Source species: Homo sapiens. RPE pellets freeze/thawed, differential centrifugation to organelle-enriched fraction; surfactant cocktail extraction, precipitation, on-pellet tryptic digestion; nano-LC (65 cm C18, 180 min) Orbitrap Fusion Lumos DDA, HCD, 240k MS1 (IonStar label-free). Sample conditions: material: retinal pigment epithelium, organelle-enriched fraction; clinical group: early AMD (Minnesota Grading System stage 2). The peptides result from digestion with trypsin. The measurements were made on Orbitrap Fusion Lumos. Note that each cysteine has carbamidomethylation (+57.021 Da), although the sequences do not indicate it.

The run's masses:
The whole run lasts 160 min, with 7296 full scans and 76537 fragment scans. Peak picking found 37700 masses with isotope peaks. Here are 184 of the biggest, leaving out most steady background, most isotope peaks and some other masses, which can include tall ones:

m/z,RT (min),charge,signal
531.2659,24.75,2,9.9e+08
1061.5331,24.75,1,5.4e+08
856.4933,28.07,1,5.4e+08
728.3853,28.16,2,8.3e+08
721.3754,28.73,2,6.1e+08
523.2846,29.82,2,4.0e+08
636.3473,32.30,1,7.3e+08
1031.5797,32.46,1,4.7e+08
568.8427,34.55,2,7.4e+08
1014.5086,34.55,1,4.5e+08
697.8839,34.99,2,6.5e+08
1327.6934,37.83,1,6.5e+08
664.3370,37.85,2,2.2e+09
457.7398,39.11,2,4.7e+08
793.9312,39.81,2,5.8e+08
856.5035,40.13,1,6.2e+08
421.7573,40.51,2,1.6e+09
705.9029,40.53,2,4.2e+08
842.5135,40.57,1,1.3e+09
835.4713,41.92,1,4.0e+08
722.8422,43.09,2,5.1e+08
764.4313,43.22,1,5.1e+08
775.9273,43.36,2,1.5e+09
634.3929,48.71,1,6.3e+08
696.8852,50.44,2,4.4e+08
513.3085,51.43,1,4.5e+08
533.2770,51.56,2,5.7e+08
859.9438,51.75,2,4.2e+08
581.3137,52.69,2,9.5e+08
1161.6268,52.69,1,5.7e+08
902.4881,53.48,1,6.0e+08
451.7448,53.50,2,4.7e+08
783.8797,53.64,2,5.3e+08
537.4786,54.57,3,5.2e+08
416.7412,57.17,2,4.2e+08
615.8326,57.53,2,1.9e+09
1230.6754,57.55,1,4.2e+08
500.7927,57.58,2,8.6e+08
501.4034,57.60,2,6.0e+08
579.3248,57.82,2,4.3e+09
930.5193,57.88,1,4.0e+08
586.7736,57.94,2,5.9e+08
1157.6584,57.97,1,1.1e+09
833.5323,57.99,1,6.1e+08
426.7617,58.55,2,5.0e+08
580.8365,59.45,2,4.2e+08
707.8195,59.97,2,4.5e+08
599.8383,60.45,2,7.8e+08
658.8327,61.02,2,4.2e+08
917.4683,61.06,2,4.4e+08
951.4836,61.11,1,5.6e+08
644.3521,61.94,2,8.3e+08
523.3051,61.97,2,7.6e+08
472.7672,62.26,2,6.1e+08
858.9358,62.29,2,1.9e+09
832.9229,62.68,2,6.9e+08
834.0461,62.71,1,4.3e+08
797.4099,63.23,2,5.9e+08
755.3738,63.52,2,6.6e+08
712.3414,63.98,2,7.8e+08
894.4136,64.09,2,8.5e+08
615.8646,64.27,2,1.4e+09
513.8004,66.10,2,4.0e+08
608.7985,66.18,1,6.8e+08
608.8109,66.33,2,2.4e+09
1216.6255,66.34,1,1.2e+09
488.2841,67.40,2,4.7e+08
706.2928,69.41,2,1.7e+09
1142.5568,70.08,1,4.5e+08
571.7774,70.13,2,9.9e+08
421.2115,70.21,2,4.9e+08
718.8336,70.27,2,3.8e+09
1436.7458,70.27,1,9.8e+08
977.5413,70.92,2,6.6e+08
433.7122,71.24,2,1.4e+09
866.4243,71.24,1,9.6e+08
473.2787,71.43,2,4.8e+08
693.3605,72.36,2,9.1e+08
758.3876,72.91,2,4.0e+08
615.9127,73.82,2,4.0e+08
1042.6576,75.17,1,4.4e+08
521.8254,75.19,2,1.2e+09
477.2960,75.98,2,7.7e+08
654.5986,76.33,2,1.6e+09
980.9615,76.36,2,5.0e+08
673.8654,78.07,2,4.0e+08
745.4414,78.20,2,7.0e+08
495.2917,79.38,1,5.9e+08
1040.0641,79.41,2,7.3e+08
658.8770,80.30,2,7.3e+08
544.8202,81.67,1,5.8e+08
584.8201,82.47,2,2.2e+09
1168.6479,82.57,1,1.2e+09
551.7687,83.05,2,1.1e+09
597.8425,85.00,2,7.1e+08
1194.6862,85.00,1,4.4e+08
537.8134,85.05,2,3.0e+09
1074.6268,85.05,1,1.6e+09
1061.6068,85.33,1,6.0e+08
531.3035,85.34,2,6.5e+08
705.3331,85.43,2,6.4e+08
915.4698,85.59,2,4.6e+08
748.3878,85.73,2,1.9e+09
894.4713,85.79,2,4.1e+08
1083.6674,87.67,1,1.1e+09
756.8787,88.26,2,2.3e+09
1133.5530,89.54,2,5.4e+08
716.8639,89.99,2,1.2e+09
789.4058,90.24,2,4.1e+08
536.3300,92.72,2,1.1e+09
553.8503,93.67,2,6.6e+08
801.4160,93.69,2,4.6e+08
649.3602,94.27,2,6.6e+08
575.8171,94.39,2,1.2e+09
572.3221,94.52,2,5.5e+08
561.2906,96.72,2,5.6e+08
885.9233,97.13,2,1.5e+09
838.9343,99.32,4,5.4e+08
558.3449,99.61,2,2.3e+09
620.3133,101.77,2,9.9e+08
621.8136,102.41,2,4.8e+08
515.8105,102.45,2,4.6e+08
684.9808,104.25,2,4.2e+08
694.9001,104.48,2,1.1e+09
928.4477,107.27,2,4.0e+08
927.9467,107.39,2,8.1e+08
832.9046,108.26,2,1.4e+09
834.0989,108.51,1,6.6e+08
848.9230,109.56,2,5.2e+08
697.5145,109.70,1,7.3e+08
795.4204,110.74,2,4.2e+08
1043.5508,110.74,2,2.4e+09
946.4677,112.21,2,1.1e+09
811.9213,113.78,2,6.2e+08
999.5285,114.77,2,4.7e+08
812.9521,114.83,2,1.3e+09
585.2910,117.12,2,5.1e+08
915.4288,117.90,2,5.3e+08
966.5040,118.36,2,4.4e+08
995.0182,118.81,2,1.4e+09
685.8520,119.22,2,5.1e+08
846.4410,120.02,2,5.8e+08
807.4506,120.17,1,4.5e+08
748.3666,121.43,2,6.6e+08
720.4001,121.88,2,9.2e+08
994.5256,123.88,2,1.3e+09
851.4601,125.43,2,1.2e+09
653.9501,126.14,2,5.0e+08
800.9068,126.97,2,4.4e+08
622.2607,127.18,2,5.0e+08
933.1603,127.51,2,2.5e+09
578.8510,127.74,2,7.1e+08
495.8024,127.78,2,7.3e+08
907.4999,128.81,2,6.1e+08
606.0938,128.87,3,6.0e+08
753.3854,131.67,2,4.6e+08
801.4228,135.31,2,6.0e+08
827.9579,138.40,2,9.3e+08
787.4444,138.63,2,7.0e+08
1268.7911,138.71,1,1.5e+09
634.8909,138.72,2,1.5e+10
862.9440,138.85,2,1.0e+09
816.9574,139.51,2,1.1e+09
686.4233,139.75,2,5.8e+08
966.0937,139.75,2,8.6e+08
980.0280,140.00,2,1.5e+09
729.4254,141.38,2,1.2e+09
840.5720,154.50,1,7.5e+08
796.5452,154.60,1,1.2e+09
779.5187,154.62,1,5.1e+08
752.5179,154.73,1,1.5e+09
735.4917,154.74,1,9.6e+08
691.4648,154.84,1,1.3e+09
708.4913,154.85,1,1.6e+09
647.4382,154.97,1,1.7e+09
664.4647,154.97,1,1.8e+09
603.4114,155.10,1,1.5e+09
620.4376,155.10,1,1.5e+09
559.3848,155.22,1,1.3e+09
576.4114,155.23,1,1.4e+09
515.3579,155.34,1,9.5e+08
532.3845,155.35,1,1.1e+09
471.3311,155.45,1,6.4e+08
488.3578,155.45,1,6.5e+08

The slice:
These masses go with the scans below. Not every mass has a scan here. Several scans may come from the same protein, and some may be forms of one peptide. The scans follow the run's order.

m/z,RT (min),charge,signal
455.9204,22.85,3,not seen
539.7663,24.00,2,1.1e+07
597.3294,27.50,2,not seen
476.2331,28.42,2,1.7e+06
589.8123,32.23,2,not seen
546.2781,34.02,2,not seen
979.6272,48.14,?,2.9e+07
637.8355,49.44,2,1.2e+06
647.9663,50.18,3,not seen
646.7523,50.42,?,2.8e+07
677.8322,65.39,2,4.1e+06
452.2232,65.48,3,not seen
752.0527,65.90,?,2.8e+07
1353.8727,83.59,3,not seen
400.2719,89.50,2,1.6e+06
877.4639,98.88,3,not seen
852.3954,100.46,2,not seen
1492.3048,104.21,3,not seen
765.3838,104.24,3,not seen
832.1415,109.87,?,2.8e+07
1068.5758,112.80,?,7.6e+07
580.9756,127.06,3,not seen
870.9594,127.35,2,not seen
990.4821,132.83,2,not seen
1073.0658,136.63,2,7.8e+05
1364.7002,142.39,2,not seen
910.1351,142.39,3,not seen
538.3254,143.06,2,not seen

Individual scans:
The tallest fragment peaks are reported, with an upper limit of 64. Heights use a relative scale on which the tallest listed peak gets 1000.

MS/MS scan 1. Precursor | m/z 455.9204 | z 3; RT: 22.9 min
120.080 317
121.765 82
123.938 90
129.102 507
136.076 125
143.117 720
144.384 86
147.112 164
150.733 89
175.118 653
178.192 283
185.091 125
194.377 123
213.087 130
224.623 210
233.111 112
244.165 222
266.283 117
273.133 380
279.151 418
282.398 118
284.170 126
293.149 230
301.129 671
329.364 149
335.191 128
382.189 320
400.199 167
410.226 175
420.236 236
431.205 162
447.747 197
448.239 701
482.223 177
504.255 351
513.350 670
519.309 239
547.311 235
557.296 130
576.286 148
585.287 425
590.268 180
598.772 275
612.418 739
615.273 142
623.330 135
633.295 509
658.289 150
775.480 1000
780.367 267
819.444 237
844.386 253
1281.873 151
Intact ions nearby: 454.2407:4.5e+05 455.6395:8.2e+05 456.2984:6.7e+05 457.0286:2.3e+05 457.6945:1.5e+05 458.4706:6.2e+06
Ranking:
1) RGPHVPVGHNAPK (0.90)
Protein: Protein C1orf43 (C1orf43, Q9BWL3)
Labelled peaks: y1-H2O at 129.10; y1 at 147.11; b4^2 at 224.62; y2 at 244.17; y8^2 at 410.23; b4 at 448.24; a5 at 519.31; b5 at 547.31; y6 at 623.33; y8 at 819.44

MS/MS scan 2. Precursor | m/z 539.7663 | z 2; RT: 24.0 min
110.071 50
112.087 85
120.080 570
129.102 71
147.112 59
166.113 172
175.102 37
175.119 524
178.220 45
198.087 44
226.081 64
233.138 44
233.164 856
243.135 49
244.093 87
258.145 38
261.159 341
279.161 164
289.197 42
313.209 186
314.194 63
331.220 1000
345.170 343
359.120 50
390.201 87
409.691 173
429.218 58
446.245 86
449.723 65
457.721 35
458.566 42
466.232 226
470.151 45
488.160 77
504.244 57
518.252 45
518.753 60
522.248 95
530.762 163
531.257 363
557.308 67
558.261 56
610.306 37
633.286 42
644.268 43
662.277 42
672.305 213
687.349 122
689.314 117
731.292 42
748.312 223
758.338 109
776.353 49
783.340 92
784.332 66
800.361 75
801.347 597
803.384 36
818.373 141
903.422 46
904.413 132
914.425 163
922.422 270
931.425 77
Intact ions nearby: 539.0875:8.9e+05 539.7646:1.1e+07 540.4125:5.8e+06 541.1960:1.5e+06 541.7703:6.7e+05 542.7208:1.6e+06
Ranking:
1) FLENEDRR (0.99)
Protein: Alpha-1-antitrypsin (SERPINA1, P01009)
Labelled peaks: immonium R-NH3 at 112.09; immonium F at 120.08; y1 at 175.12; int(EN-H2O) at 226.08; a2 at 233.16; int(LE) at 243.14; int(EN) at 244.09; b2 at 261.16; y2-H2O at 313.21; y2-NH3 at 314.19; y2 at 331.22; y5^2 at 345.17; int(NED) at 359.12; b3 at 390.20; y6^2 at 409.69; y3-NH3 at 429.22; y3 at 446.25; y7-NH3^2 at 457.72; y7^2 at 466.23; int(ENED) at 488.16; b4 at 504.24; prec-H2O^2 at 530.76; prec-NH3^2 at 531.26; y4-NH3 at 558.26; b5 at 633.29; y5-NH3 at 672.31; b6-NH3 at 731.29; b6 at 748.31; y6-H2O at 800.36; y6-NH3 at 801.35; y6 at 818.37; b7 at 904.41; y7-NH3 at 914.43

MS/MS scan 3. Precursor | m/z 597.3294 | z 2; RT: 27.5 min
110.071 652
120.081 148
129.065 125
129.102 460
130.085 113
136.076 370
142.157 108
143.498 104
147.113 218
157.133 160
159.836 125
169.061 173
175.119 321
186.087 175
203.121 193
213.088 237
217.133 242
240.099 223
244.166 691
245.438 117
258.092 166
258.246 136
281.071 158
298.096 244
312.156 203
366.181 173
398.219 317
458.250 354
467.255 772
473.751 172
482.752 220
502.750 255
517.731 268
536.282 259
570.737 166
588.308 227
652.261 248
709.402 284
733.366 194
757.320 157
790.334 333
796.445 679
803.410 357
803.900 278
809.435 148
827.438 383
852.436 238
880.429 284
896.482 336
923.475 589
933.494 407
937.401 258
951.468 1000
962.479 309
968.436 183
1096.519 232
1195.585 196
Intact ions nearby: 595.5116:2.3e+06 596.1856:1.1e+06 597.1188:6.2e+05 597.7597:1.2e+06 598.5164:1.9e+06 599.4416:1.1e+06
Ranking:
1) FLHSQGLVHR (0.90)
Protein: Dual serine/threonine and tyrosine protein kinase (DSTYK, Q6XUX3)
Labelled peaks: immonium H at 110.07; immonium F at 120.08; y1 at 175.12; b3 at 398.22; y8-H2O^2 at 458.25; y8^2 at 467.26; y7 at 796.45; y8 at 933.49

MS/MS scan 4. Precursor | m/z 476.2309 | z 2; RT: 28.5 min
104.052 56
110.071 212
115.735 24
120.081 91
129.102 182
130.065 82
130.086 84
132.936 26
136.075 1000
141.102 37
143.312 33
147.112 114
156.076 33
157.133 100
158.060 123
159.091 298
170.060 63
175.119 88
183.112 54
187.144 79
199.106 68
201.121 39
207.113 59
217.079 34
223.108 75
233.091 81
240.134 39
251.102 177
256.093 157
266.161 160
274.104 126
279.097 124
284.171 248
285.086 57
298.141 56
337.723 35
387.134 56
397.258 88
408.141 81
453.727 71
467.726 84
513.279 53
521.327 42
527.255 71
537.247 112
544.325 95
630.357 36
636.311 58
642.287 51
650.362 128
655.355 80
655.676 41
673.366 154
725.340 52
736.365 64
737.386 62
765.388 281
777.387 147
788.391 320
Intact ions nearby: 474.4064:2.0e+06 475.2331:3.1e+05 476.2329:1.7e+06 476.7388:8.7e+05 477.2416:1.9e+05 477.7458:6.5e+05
Ranking:
1) YDEFIHK (0.99)
Protein: Calmodulin-like protein 4 (CALML4, Q96GE6)
Labelled peaks: immonium H at 110.07; immonium F at 120.08; y1-H2O at 129.10; y1-NH3 at 130.09; immonium Y at 136.08; y1 at 147.11; a2 at 251.10; y2-H2O at 266.16; b2 at 279.10; y2 at 284.17; y3 at 397.26; b3 at 408.14; y4 at 544.33; y5-H2O at 655.36; y5 at 673.37; y6 at 788.39

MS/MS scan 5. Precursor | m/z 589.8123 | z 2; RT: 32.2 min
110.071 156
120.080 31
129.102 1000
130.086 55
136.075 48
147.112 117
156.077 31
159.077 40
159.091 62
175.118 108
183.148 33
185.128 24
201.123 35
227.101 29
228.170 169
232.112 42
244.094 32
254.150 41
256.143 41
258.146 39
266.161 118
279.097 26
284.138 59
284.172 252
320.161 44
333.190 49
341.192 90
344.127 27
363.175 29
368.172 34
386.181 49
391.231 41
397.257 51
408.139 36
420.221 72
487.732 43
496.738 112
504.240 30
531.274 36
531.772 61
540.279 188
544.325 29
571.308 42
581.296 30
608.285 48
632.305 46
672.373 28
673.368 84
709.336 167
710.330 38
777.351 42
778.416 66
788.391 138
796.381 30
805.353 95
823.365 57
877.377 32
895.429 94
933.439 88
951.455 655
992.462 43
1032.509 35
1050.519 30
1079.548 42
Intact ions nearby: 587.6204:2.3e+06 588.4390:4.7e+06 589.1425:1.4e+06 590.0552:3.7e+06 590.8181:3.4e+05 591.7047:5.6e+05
Compared with scan 4, this peptide measures about 227.16 Da heavier. Recurring here: scan 4's y1, y2, y3, y4, y5 and y6.
Ranking:
1) VKYDEFIHK (0.99)
Protein: Calmodulin-like protein 4 (CALML4, Q96GE6)
Labelled peaks: immonium H at 110.07; immonium F at 120.08; y1-H2O at 129.10; y1-NH3 at 130.09; immonium Y at 136.08; y1 at 147.11; b2 at 228.17; y2-H2O at 266.16; int(YD) at 279.10; y2 at 284.17; y6-NH3^2 at 386.18; b3 at 391.23; y3 at 397.26; int(YDE) at 408.14; y8-H2O^2 at 531.27; y8-NH3^2 at 531.77; y8^2 at 540.28; y4 at 544.33; prec-NH3^2 at 581.30; y5 at 673.37; y6 at 788.39; y7-H2O at 933.44; y7 at 951.46; b8 at 1032.51; y8 at 1079.55

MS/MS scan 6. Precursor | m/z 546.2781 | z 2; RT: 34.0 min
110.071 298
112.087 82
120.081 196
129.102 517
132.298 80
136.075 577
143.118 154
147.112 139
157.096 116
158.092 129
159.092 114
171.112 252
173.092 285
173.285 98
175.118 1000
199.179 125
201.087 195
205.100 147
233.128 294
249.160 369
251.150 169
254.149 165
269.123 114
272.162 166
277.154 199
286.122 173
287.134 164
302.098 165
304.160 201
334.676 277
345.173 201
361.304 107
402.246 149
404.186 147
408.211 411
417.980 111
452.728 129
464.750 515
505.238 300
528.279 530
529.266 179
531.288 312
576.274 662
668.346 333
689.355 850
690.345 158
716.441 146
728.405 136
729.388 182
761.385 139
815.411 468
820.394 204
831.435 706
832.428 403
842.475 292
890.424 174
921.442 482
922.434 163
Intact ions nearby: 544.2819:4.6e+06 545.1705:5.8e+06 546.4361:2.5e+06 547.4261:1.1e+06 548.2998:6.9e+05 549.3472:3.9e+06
Ranking:
1) ATVMAATAAER (0.98)
Protein: Protein rogdi homolog (ROGDI, Q9GZN7)
Labelled peaks: immonium R-NH3 at 112.09; y1-NH3 at 158.09; b2 at 173.09; y1 at 175.12; b3-H2O at 254.15; b3 at 272.16; y2-NH3 at 287.13; y2 at 304.16; y5-H2O at 529.27; y7 at 689.36; y8 at 820.39

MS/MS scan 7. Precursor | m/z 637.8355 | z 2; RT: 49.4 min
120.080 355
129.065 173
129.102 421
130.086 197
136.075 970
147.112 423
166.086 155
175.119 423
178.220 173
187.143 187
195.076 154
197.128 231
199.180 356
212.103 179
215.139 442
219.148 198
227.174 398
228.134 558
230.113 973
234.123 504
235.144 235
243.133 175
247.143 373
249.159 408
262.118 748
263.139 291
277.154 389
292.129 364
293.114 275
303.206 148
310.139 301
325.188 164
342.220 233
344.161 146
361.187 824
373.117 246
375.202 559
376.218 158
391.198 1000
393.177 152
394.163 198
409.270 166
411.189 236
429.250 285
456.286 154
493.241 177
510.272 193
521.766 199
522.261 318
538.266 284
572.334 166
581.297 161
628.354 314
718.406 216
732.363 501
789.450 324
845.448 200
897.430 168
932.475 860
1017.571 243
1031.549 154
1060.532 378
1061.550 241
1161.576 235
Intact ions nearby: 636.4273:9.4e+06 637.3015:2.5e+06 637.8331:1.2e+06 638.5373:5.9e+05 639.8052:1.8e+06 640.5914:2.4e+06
Ranking:
1) ITQSLCFIHR (0.99)
Protein: Man(5)GlcNAc(2)-PP-dolichol translocation protein RFT1 (RFT1, Q96AA3)
Labelled peaks: immonium F at 120.08; y1 at 175.12; a2 at 187.14; b2-H2O at 197.13; b2 at 215.14; b3-H2O at 325.19; y8-H2O^2 at 521.77; y8-NH3^2 at 522.26; y4 at 572.33; y9^2 at 581.30; y5 at 732.36; y6 at 845.45; y7 at 932.48; y8 at 1060.53; y9 at 1161.58

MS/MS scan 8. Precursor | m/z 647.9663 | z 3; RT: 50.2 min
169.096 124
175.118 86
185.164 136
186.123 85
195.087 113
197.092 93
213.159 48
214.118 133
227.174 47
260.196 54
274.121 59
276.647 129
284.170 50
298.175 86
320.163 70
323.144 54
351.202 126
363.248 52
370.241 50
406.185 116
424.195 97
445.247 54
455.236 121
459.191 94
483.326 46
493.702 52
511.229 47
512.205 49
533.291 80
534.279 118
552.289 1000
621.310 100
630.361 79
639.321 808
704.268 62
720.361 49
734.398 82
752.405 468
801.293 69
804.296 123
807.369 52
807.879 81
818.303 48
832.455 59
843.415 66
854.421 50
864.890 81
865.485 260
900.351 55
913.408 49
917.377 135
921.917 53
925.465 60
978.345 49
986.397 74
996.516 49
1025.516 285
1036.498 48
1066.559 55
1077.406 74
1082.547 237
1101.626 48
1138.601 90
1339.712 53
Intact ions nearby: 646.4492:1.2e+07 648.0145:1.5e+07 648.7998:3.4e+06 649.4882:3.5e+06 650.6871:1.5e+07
Ranking:
1) VNN[Deamidated]GGCSNLCLLSPGGGHK (0.85)
2) VNNGGCSN[Deamidated]LCLLSPGGGHK (0.10)
Positional isomers that this scan does not fully resolve.
Protein: Prolow-density lipoprotein receptor-related protein 1 (LRP1, Q07954)
Labelled peaks for the leading candidate: a2 at 186.12; int(GH) at 195.09; b2-NH3 at 197.09; b2 at 214.12; int(LL) at 227.17; int(LC) at 274.12; y6^2 at 276.65; y2 at 284.17; int(LSP) at 298.18; y7^2 at 320.16; int(PGGGH) at 406.19; y5 at 455.24; y6 at 552.29; y7-H2O at 621.31; y7 at 639.32; y8-H2O at 734.40; y8 at 752.41; b8 at 804.30; y16^2 at 807.37; y17^2 at 864.89; y9 at 865.49; b9-NH3 at 900.35; y18-NH3^2 at 913.41; b9 at 917.38; y18^2 at 921.92; y10 at 1025.52; b10 at 1077.41; y11 at 1138.60

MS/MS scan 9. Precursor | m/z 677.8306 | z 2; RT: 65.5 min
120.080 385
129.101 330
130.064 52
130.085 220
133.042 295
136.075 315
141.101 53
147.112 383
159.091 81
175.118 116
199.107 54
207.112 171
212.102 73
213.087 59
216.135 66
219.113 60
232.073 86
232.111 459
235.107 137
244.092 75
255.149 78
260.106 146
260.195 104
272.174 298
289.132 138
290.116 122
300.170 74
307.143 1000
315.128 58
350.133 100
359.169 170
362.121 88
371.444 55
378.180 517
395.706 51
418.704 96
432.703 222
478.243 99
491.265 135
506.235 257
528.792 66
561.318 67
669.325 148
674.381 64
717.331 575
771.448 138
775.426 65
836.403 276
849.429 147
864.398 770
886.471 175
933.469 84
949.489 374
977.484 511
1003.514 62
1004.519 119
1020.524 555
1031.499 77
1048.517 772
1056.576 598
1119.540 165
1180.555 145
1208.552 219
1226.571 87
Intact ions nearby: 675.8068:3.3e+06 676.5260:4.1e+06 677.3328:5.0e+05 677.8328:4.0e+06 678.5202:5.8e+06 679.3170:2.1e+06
Ranking:
1) RDSFPNFLACK (0.99)
Protein: NADH dehydrogenase [ubiquinone] 1 beta subcomplex subunit 7 (NDUFB7, P17568)
Labelled peaks: immonium F at 120.08; y1-H2O at 129.10; y1-NH3 at 130.09; immonium C(cam) at 133.04; y1 at 147.11; int(SF-CO) at 207.11; int(PN) at 212.10; int(AC) at 232.07; int(SF) at 235.11; y2-H2O at 289.13; y2-NH3 at 290.12; y2 at 307.14; int(DSF) at 350.13; b3 at 359.17; y3 at 378.18; b7^2 at 432.70; a4 at 478.24; y4 at 491.27; b4 at 506.24; prec-NH3^2 at 669.33; b6 at 717.33; a7 at 836.40; y7 at 849.43; b7 at 864.40; a8 at 949.49; b8 at 977.48; a9 at 1020.52; b9-NH3 at 1031.50; b9 at 1048.52; y10-H2O at 1180.56; b10 at 1208.55

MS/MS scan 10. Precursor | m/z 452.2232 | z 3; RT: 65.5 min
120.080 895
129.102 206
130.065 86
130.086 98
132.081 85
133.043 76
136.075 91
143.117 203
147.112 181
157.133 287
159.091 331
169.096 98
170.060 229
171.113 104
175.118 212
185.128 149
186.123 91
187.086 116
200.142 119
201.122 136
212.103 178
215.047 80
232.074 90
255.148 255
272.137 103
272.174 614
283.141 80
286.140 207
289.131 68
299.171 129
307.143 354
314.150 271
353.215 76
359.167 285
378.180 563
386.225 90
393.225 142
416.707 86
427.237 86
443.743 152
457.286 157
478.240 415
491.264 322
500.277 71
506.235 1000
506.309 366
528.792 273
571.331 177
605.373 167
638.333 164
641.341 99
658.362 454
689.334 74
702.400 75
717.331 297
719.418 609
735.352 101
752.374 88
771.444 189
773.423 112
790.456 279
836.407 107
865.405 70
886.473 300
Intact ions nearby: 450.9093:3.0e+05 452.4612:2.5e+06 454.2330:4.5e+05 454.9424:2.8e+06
Same neutral mass as scan 9, in a different charge state and at about the same time. Recurring here: that scan's b3, b4, b6, y1, y2, y3 and y4.
Ranking:
1) RDSFPNFLACK (0.99)
Protein: NADH dehydrogenase [ubiquinone] 1 beta subcomplex subunit 7 (NDUFB7, P17568)
Labelled peaks: immonium F at 120.08; y1-H2O at 129.10; y1-NH3 at 130.09; immonium C(cam) at 133.04; y1 at 147.11; b2 at 272.14; y2-H2O at 289.13; y2 at 307.14; b3 at 359.17; y3 at 378.18; y7-NH3^2 at 416.71; a4 at 478.24; y4 at 491.26; b4 at 506.24; y5 at 638.33; a6 at 689.33; b6 at 717.33; y6-NH3 at 735.35; y6 at 752.37
Likely interfering peptide: LANVLFAR [z=2] - y1 at 175.12; b2 at 185.13; b3 at 299.17; y3 at 393.23; y4 at 506.31; y5 at 605.37; y6 at 719.42; y7 at 790.46

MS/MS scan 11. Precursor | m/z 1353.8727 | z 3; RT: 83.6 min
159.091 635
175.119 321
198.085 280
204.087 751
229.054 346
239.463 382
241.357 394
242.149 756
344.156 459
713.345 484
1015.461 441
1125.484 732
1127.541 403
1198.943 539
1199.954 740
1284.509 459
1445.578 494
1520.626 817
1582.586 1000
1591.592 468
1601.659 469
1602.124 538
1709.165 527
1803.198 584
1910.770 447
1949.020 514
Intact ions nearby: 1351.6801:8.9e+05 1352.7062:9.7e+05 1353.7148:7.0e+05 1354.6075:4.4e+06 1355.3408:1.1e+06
Ranking:
1) LQSGAWGCCPFTQAVCCEDHIHCCPAGFTCDTQ[Deamidated]K (0.50)
Protein: Progranulin (GRN, P28799), if the peptide is right
Labelled peaks: immonium W at 159.09; b2 at 242.15; int(QSGA) at 344.16; y10 at 1125.48; y19^2 at 1198.94; y12 at 1445.58; y25^2 at 1520.63; y13 at 1582.59; y26-H2O^2 at 1591.59; y28^2 at 1709.17

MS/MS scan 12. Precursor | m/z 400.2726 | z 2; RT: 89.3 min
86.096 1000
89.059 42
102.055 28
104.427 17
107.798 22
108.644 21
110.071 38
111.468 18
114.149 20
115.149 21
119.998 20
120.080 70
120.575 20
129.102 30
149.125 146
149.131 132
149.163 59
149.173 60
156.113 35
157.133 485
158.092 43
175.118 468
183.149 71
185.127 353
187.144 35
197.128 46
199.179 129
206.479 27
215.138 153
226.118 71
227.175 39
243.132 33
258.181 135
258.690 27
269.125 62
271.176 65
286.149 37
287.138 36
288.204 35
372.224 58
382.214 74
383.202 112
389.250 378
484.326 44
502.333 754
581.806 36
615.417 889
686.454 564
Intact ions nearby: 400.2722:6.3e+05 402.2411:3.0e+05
Ranking:
1) AILTLLR (0.55)
2) AILLTLR (0.20)
The peaks leave doubt about the order of one residue pair.
Protein: 85/88 kDa calcium-independent phospholipase A2 (PLA2G6, O60733), if the peptide is right
Labelled peaks for the leading candidate: immonium L/I at 86.10; a2 at 157.13; y1-NH3 at 158.09; y1 at 175.12; b2 at 185.13; int(LT-CO) at 187.14; int(LT-H2O) at 197.13; int(IL-CO) at 199.18; int(LT) at 215.14; int(IL) at 227.18; y2-NH3 at 271.18; y2 at 288.20; y4-H2O at 484.33; y4 at 502.33; y5 at 615.42

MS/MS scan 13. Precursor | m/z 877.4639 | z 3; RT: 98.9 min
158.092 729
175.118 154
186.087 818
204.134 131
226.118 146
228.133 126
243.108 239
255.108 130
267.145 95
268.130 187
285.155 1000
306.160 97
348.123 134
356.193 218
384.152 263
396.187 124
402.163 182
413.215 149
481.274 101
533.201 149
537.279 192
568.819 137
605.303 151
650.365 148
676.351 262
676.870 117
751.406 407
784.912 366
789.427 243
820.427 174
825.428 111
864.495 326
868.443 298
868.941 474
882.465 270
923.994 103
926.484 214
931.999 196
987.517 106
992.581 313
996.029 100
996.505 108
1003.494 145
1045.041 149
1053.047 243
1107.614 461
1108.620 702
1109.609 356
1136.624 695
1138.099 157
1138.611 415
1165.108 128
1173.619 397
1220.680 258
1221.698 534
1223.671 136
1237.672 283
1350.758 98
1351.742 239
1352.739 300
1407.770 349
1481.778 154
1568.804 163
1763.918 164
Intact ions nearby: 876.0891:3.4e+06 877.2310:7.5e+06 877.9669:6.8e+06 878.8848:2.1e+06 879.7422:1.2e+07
Ranking:
1) NAVAGLNQVNNQGLTPLHLACQLGK (0.99)
Protein: 85/88 kDa calcium-independent phospholipase A2 (PLA2G6, O60733)
Labelled peaks: a2 at 158.09; b2 at 186.09; y2 at 204.13; int(LN) at 228.13; int(NQ) at 243.11; b3-H2O at 267.15; b3-NH3 at 268.13; b3 at 285.16; b4 at 356.19; b5-NH3 at 396.19; b5 at 413.22; y10^2 at 568.82; y5 at 605.30; y6 at 676.35; y7 at 789.43; y16^2 at 882.47; y8 at 926.48; y17^2 at 932.00; y18-NH3^2 at 987.52; y18^2 at 996.03; y19^2 at 1053.05; y10 at 1136.62; y21^2 at 1138.10; y21^2 13C at 1138.61; y22-NH3^2 at 1165.11; y22^2 at 1173.62; y11 at 1237.67; y12 at 1350.76; y13 at 1407.77; y16 at 1763.92
Likely interfering peptide: NASEMIDKLTLTFNR [z=2] - y1 at 175.12; b4 at 402.16; b5 at 533.20; y4 at 537.28; y5 at 650.37; y6 at 751.41; y7 at 864.50; y8 at 992.58; y9 at 1107.61; y11 at 1351.74

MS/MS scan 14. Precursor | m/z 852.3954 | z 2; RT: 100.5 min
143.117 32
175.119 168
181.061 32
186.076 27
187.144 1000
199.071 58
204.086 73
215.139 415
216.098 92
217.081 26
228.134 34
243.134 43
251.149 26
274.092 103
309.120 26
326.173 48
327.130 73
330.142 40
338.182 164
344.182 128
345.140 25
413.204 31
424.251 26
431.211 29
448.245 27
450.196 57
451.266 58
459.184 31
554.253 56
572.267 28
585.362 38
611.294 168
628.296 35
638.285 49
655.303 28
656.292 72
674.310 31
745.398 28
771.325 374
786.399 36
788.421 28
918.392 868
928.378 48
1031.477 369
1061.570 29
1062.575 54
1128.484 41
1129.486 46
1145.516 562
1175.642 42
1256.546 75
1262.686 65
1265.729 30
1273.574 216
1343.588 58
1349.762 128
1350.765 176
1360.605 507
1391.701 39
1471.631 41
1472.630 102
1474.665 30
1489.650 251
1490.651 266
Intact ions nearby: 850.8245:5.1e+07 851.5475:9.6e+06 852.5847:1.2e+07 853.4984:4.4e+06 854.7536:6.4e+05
Ranking:
1) TLESQNLFCCLYR (0.99)
Protein: Protein VAC14 homolog (VAC14, Q08AM6)
Labelled peaks: y1 at 175.12; a2 at 187.14; int(ES-H2O) at 199.07; b2 at 215.14; int(SQ) at 216.10; int(ES) at 217.08; int(NL) at 228.13; int(LE) at 243.13; b3-H2O at 326.17; int(ESQ-H2O) at 327.13; int(SQN) at 330.14; y2 at 338.18; b3 at 344.18; int(ESQ) at 345.14; b4-H2O at 413.20; b4 at 431.21; y3 at 451.27; int(ESQN) at 459.18; y4 at 611.29; b6-H2O at 655.30; b6-NH3 at 656.29; y5 at 771.33; b7 at 786.40; y6 at 918.39; y7 at 1031.48; y8-NH3 at 1128.48; y8-NH3 13C at 1129.49; y8 at 1145.52; y9-NH3 at 1256.55; y9 at 1273.57; y10-NH3 at 1343.59; y10 at 1360.61; y11-H2O at 1471.63; y11-NH3 at 1472.63; y11 at 1489.65; y11 13C at 1490.65

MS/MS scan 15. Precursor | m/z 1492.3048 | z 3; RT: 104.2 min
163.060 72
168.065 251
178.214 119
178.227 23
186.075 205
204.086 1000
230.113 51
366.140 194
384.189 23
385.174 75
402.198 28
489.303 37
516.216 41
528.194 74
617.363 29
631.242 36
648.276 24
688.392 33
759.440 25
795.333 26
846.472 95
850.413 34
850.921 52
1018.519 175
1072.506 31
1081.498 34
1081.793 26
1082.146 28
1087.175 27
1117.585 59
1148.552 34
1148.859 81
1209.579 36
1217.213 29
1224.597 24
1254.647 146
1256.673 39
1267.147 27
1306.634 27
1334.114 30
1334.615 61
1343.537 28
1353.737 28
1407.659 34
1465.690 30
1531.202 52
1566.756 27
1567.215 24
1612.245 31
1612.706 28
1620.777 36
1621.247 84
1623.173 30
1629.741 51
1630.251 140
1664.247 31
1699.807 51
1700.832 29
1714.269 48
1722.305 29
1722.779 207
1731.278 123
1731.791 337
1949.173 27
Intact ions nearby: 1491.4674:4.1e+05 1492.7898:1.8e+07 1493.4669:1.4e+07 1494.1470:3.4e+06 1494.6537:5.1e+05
Ranking:
1) QTTAMDFSYAN[Glycan:HexNAc2Hex5]ETVCWVHVGDSAAQTQLK (0.90)
Protein: Prolow-density lipoprotein receptor-related protein 1 (LRP1, Q07954)
Labelled peaks: HexNAc-2H2O oxonium at 168.07; HexNAc-H2O oxonium at 186.08; HexNAc oxonium at 204.09; b2 at 230.11; HexHexNAc oxonium at 366.14; b4-H2O at 384.19; b4-NH3 at 385.17; b4 at 402.20; y4 at 489.30; b5-NH3 at 516.22; Hex2HexNAc oxonium at 528.19; y5 at 617.36; b6-NH3 at 631.24; y6 at 688.39; y7 at 759.44; b7 at 795.33; y8 at 846.47; y15^2 at 850.41; y15^2 13C at 850.92; y10 at 1018.52; y11 at 1117.59; y12 at 1254.65; Y0^2 at 1629.74; Y0^2 13C at 1630.25; y15 at 1699.81; Y1^2 at 1731.28; Y1^2 13C at 1731.79

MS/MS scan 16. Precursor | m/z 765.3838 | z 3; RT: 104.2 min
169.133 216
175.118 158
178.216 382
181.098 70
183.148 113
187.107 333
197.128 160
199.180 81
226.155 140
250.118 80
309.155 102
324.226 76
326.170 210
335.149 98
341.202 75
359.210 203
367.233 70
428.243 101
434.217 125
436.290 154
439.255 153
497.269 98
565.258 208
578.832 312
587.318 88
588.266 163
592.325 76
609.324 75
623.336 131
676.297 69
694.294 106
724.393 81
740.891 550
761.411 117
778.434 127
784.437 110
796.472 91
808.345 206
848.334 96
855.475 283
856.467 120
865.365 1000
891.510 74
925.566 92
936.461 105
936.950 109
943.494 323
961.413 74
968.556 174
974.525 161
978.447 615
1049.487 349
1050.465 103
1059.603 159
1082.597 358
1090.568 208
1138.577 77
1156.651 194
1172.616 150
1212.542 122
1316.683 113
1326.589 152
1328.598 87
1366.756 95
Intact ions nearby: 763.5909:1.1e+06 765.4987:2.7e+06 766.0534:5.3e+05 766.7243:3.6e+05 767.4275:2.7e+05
Ranking:
1) KMVPTINAINYALGNEMVCR (0.99)
Protein: RPE-retinal G protein-coupled receptor (RGR, P47804)
Labelled peaks: int(VP-CO) at 169.13; y1 at 175.12; int(VP) at 197.13; y2 at 335.15; b3-H2O at 341.20; b3 at 359.21; b8^2 at 428.24; y3 at 434.22; int(PTINA) at 497.27; y4 at 565.26; b11^2 at 623.34; y5-H2O at 676.30; y5 at 694.29; b7 at 784.44; y6 at 808.35; y7-NH3 at 848.33; b8 at 855.48; y7 at 865.37; y8-NH3 at 961.41; b9 at 968.56; y8 at 978.45; y9 at 1049.49; b10 at 1082.60; y10 at 1212.54; y11 at 1326.59

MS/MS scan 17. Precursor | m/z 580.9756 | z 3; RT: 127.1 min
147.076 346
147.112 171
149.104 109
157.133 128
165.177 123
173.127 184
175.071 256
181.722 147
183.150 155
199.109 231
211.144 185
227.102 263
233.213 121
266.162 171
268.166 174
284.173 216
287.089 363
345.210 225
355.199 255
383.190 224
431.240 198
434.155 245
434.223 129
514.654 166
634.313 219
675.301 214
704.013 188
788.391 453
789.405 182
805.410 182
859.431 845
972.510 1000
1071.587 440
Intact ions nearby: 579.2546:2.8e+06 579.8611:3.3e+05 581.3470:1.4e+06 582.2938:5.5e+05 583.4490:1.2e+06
Ranking:
1) SSLDGPIVLAIEDFHK (0.99)
Protein: Cytoplasmic FMR1-interacting protein 2 (CYFIP2, Q96F07)
Labelled peaks: a2 at 147.08; y1 at 147.11; b2 at 175.07; int(PI-CO) at 183.15; int(PI) at 211.14; y2-H2O at 266.16; int(GPI) at 268.17; y2 at 284.17; int(LDGP) at 383.19; y3 at 431.24; y5 at 675.30; y6 at 788.39; y7 at 859.43; y8 at 972.51; y9 at 1071.59

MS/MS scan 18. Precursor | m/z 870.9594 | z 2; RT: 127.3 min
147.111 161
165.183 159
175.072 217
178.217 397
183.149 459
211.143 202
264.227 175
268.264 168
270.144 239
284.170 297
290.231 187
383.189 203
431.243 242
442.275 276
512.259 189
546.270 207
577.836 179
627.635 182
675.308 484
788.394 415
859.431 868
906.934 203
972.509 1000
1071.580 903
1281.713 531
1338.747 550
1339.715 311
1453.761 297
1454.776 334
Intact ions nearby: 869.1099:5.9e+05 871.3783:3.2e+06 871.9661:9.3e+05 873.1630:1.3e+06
Same neutral mass as scan 17, in a different charge state and at about the same time. The peaks in common include that scan's y1, y2, y3, y5, y6, y7, y8 and y9.
Ranking:
1) SSLDGPIVLAIEDFHK (0.99)
Protein: Cytoplasmic FMR1-interacting protein 2 (CYFIP2, Q96F07)
Labelled peaks: y1 at 147.11; b2 at 175.07; int(PI-CO) at 183.15; int(PI) at 211.14; b3-H2O at 270.14; y2 at 284.17; int(LDGP) at 383.19; y3 at 431.24; y4 at 546.27; y5 at 675.31; y6 at 788.39; y7 at 859.43; y8 at 972.51; y9 at 1071.58; y11 at 1281.71; y12 at 1338.75; y13 at 1453.76; y13 13C at 1454.78

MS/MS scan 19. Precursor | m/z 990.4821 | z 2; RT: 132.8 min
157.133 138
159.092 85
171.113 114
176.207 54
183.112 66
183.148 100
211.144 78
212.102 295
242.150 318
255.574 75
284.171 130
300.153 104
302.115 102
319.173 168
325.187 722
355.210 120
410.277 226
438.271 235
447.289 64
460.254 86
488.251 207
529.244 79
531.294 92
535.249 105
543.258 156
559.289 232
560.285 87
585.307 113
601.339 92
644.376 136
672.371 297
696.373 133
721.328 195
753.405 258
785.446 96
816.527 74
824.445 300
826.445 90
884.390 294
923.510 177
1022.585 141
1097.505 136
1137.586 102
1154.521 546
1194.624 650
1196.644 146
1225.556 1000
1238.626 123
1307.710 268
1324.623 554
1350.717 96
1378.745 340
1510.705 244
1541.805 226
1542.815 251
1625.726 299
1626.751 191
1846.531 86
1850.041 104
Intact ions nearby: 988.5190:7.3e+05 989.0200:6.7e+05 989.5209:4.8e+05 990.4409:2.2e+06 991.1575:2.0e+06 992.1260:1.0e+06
Ranking:
1) GIAIDWVAGNVYWTDSGR (0.99)
Protein: Prolow-density lipoprotein receptor-related protein 1 (LRP1, Q07954)
Labelled peaks: immonium W at 159.09; b2 at 171.11; b3 at 242.15; int(AID) at 300.15; y3 at 319.17; y5 at 535.25; y6 at 721.33; b8 at 826.45; y7 at 884.39; y9 at 1097.51; y10 at 1154.52; y11 at 1225.56; y12 at 1324.62; y13 at 1510.71; y14 at 1625.73
Likely interfering peptide: IPNIYAIGDVVAGPMLAHK [z=2] - b2 at 211.14; y2 at 284.17; b3 at 325.19; y3 at 355.21; b4 at 438.27; b6 at 672.37; y7 at 753.41; y8 at 824.45; y9 at 923.51; y10 at 1022.59; y12 at 1194.62; y13 at 1307.71; y14 at 1378.75; y15 at 1541.81

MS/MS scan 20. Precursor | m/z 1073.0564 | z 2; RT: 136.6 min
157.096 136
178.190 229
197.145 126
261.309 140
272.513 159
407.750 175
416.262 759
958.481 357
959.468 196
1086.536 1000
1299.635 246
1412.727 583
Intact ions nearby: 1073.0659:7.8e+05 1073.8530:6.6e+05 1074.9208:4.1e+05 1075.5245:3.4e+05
Ranking:
1) SNFSLAILNVGAPAAGMN[Deamidated]AAVR (0.60)
Protein: ATP-dependent 6-phosphofructokinase, liver type (PFKL, P17858), if the peptide is right
Labelled peaks: int(VG) at 157.10; y4 at 416.26; y10 at 958.48; y12 at 1086.54; y14 at 1299.64; y15 at 1412.73

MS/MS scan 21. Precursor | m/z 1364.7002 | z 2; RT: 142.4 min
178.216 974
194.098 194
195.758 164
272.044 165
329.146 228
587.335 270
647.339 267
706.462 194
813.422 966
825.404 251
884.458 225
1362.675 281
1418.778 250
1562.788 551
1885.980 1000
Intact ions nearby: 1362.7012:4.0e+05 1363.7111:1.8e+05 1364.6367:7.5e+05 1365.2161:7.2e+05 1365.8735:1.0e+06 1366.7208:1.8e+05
Ranking:
1) SWAQELGAPIISIDYSLAPEAPFPR (0.90)
Protein: Hormone-sensitive lipase (LIPE, Q05469)
Labelled peaks: int(AQE) at 329.15; y5 at 587.34; y7 at 813.42; b8-H2O at 825.40; y8 at 884.46; y12 at 1362.68; y14 at 1562.79; y17 at 1885.98

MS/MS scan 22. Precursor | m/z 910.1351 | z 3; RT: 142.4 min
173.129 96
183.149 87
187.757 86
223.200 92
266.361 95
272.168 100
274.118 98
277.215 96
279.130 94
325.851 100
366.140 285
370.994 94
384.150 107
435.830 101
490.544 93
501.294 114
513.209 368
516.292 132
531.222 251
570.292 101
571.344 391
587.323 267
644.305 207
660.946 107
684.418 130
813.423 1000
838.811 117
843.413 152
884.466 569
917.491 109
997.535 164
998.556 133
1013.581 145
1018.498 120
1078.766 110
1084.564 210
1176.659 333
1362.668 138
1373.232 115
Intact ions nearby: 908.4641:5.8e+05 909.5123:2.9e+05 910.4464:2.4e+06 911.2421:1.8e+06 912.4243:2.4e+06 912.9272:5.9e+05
The same neutral mass as scan 21, at another charge and at about the same time. Shared peaks include scan 21's y5, y7, y8 and y12.
Ranking:
1) SWAQELGAPIISIDYSLAPEAPFPR (0.90)
Protein: Hormone-sensitive lipase (LIPE, Q05469)
Labelled peaks: y2 at 272.17; b2 at 274.12; y4 at 516.29; y5 at 587.32; y7 at 813.42; b8 at 843.41; y8 at 884.47; y9 at 997.54; y10 at 1084.56; y12 at 1362.67

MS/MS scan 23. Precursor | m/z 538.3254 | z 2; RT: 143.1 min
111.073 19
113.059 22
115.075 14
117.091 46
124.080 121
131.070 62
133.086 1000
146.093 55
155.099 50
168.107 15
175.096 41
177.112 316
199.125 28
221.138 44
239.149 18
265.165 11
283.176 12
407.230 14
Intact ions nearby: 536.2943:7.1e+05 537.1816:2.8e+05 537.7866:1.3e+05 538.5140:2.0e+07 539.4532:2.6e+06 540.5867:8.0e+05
Ranking:
1) TASKLILSSR (0.50)
Protein: DmX-like protein 2 (DMXL2, Q8TDJ6), if the peptide is right
Labelled peaks: no assignments

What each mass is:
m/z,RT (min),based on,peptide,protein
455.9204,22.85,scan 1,RGPHVPVGHNAPK,C1orf43
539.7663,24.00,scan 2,FLENEDRR,SERPINA1
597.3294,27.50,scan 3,FLHSQGLVHR,DSTYK
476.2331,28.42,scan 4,YDEFIHK,CALML4
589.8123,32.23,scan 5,VKYDEFIHK,CALML4
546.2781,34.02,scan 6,ATVMAATAAER,ROGDI
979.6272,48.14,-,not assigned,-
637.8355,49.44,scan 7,ITQSLCFIHR,RFT1
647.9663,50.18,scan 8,VNN[Deamidated]GGCSNLCLLSPGGGHK (site uncertain),LRP1
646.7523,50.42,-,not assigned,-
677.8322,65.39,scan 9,RDSFPNFLACK,NDUFB7
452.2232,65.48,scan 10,RDSFPNFLACK,NDUFB7
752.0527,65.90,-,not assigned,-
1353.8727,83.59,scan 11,LQSGAWGCCPFTQAVCCEDHIHCCPAGFTCDTQ[Deamidated]K (uncertain),"GRN, if the peptide is right"
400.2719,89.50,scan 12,AILTLLR (uncertain),"PLA2G6, if the peptide is right"
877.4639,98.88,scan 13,NAVAGLNQVNNQGLTPLHLACQLGK,PLA2G6
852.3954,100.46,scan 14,TLESQNLFCCLYR,VAC14
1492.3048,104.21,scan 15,QTTAMDFSYAN[Glycan:HexNAc2Hex5]ETVCWVHVGDSAAQTQLK,LRP1
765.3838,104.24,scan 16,KMVPTINAINYALGNEMVCR,RGR
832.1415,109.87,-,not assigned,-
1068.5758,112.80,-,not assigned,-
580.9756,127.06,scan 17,SSLDGPIVLAIEDFHK,CYFIP2
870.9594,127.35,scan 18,SSLDGPIVLAIEDFHK,CYFIP2
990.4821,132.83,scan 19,GIAIDWVAGNVYWTDSGR,LRP1
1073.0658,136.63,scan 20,SNFSLAILNVGAPAAGMN[Deamidated]AAVR (uncertain),"PFKL, if the peptide is right"
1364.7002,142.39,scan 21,SWAQELGAPIISIDYSLAPEAPFPR,LIPE
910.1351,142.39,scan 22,SWAQELGAPIISIDYSLAPEAPFPR,LIPE
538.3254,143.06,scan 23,TASKLILSSR (only a guess),"DMXL2, if the peptide is right"

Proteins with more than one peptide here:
- Scans 4 and 5: 2 peptides of Calmodulin-like protein 4 (CALML4, Q96GE6). These scans cover residues 180-188 of its 196 residues.
- Scans 8, 15 and 19: 3 peptides of Prolow-density lipoprotein receptor-related protein 1 (LRP1, Q07954). These scans cover residues 229-257, 3296-3314 and 3962-3979 of its 4544 residues.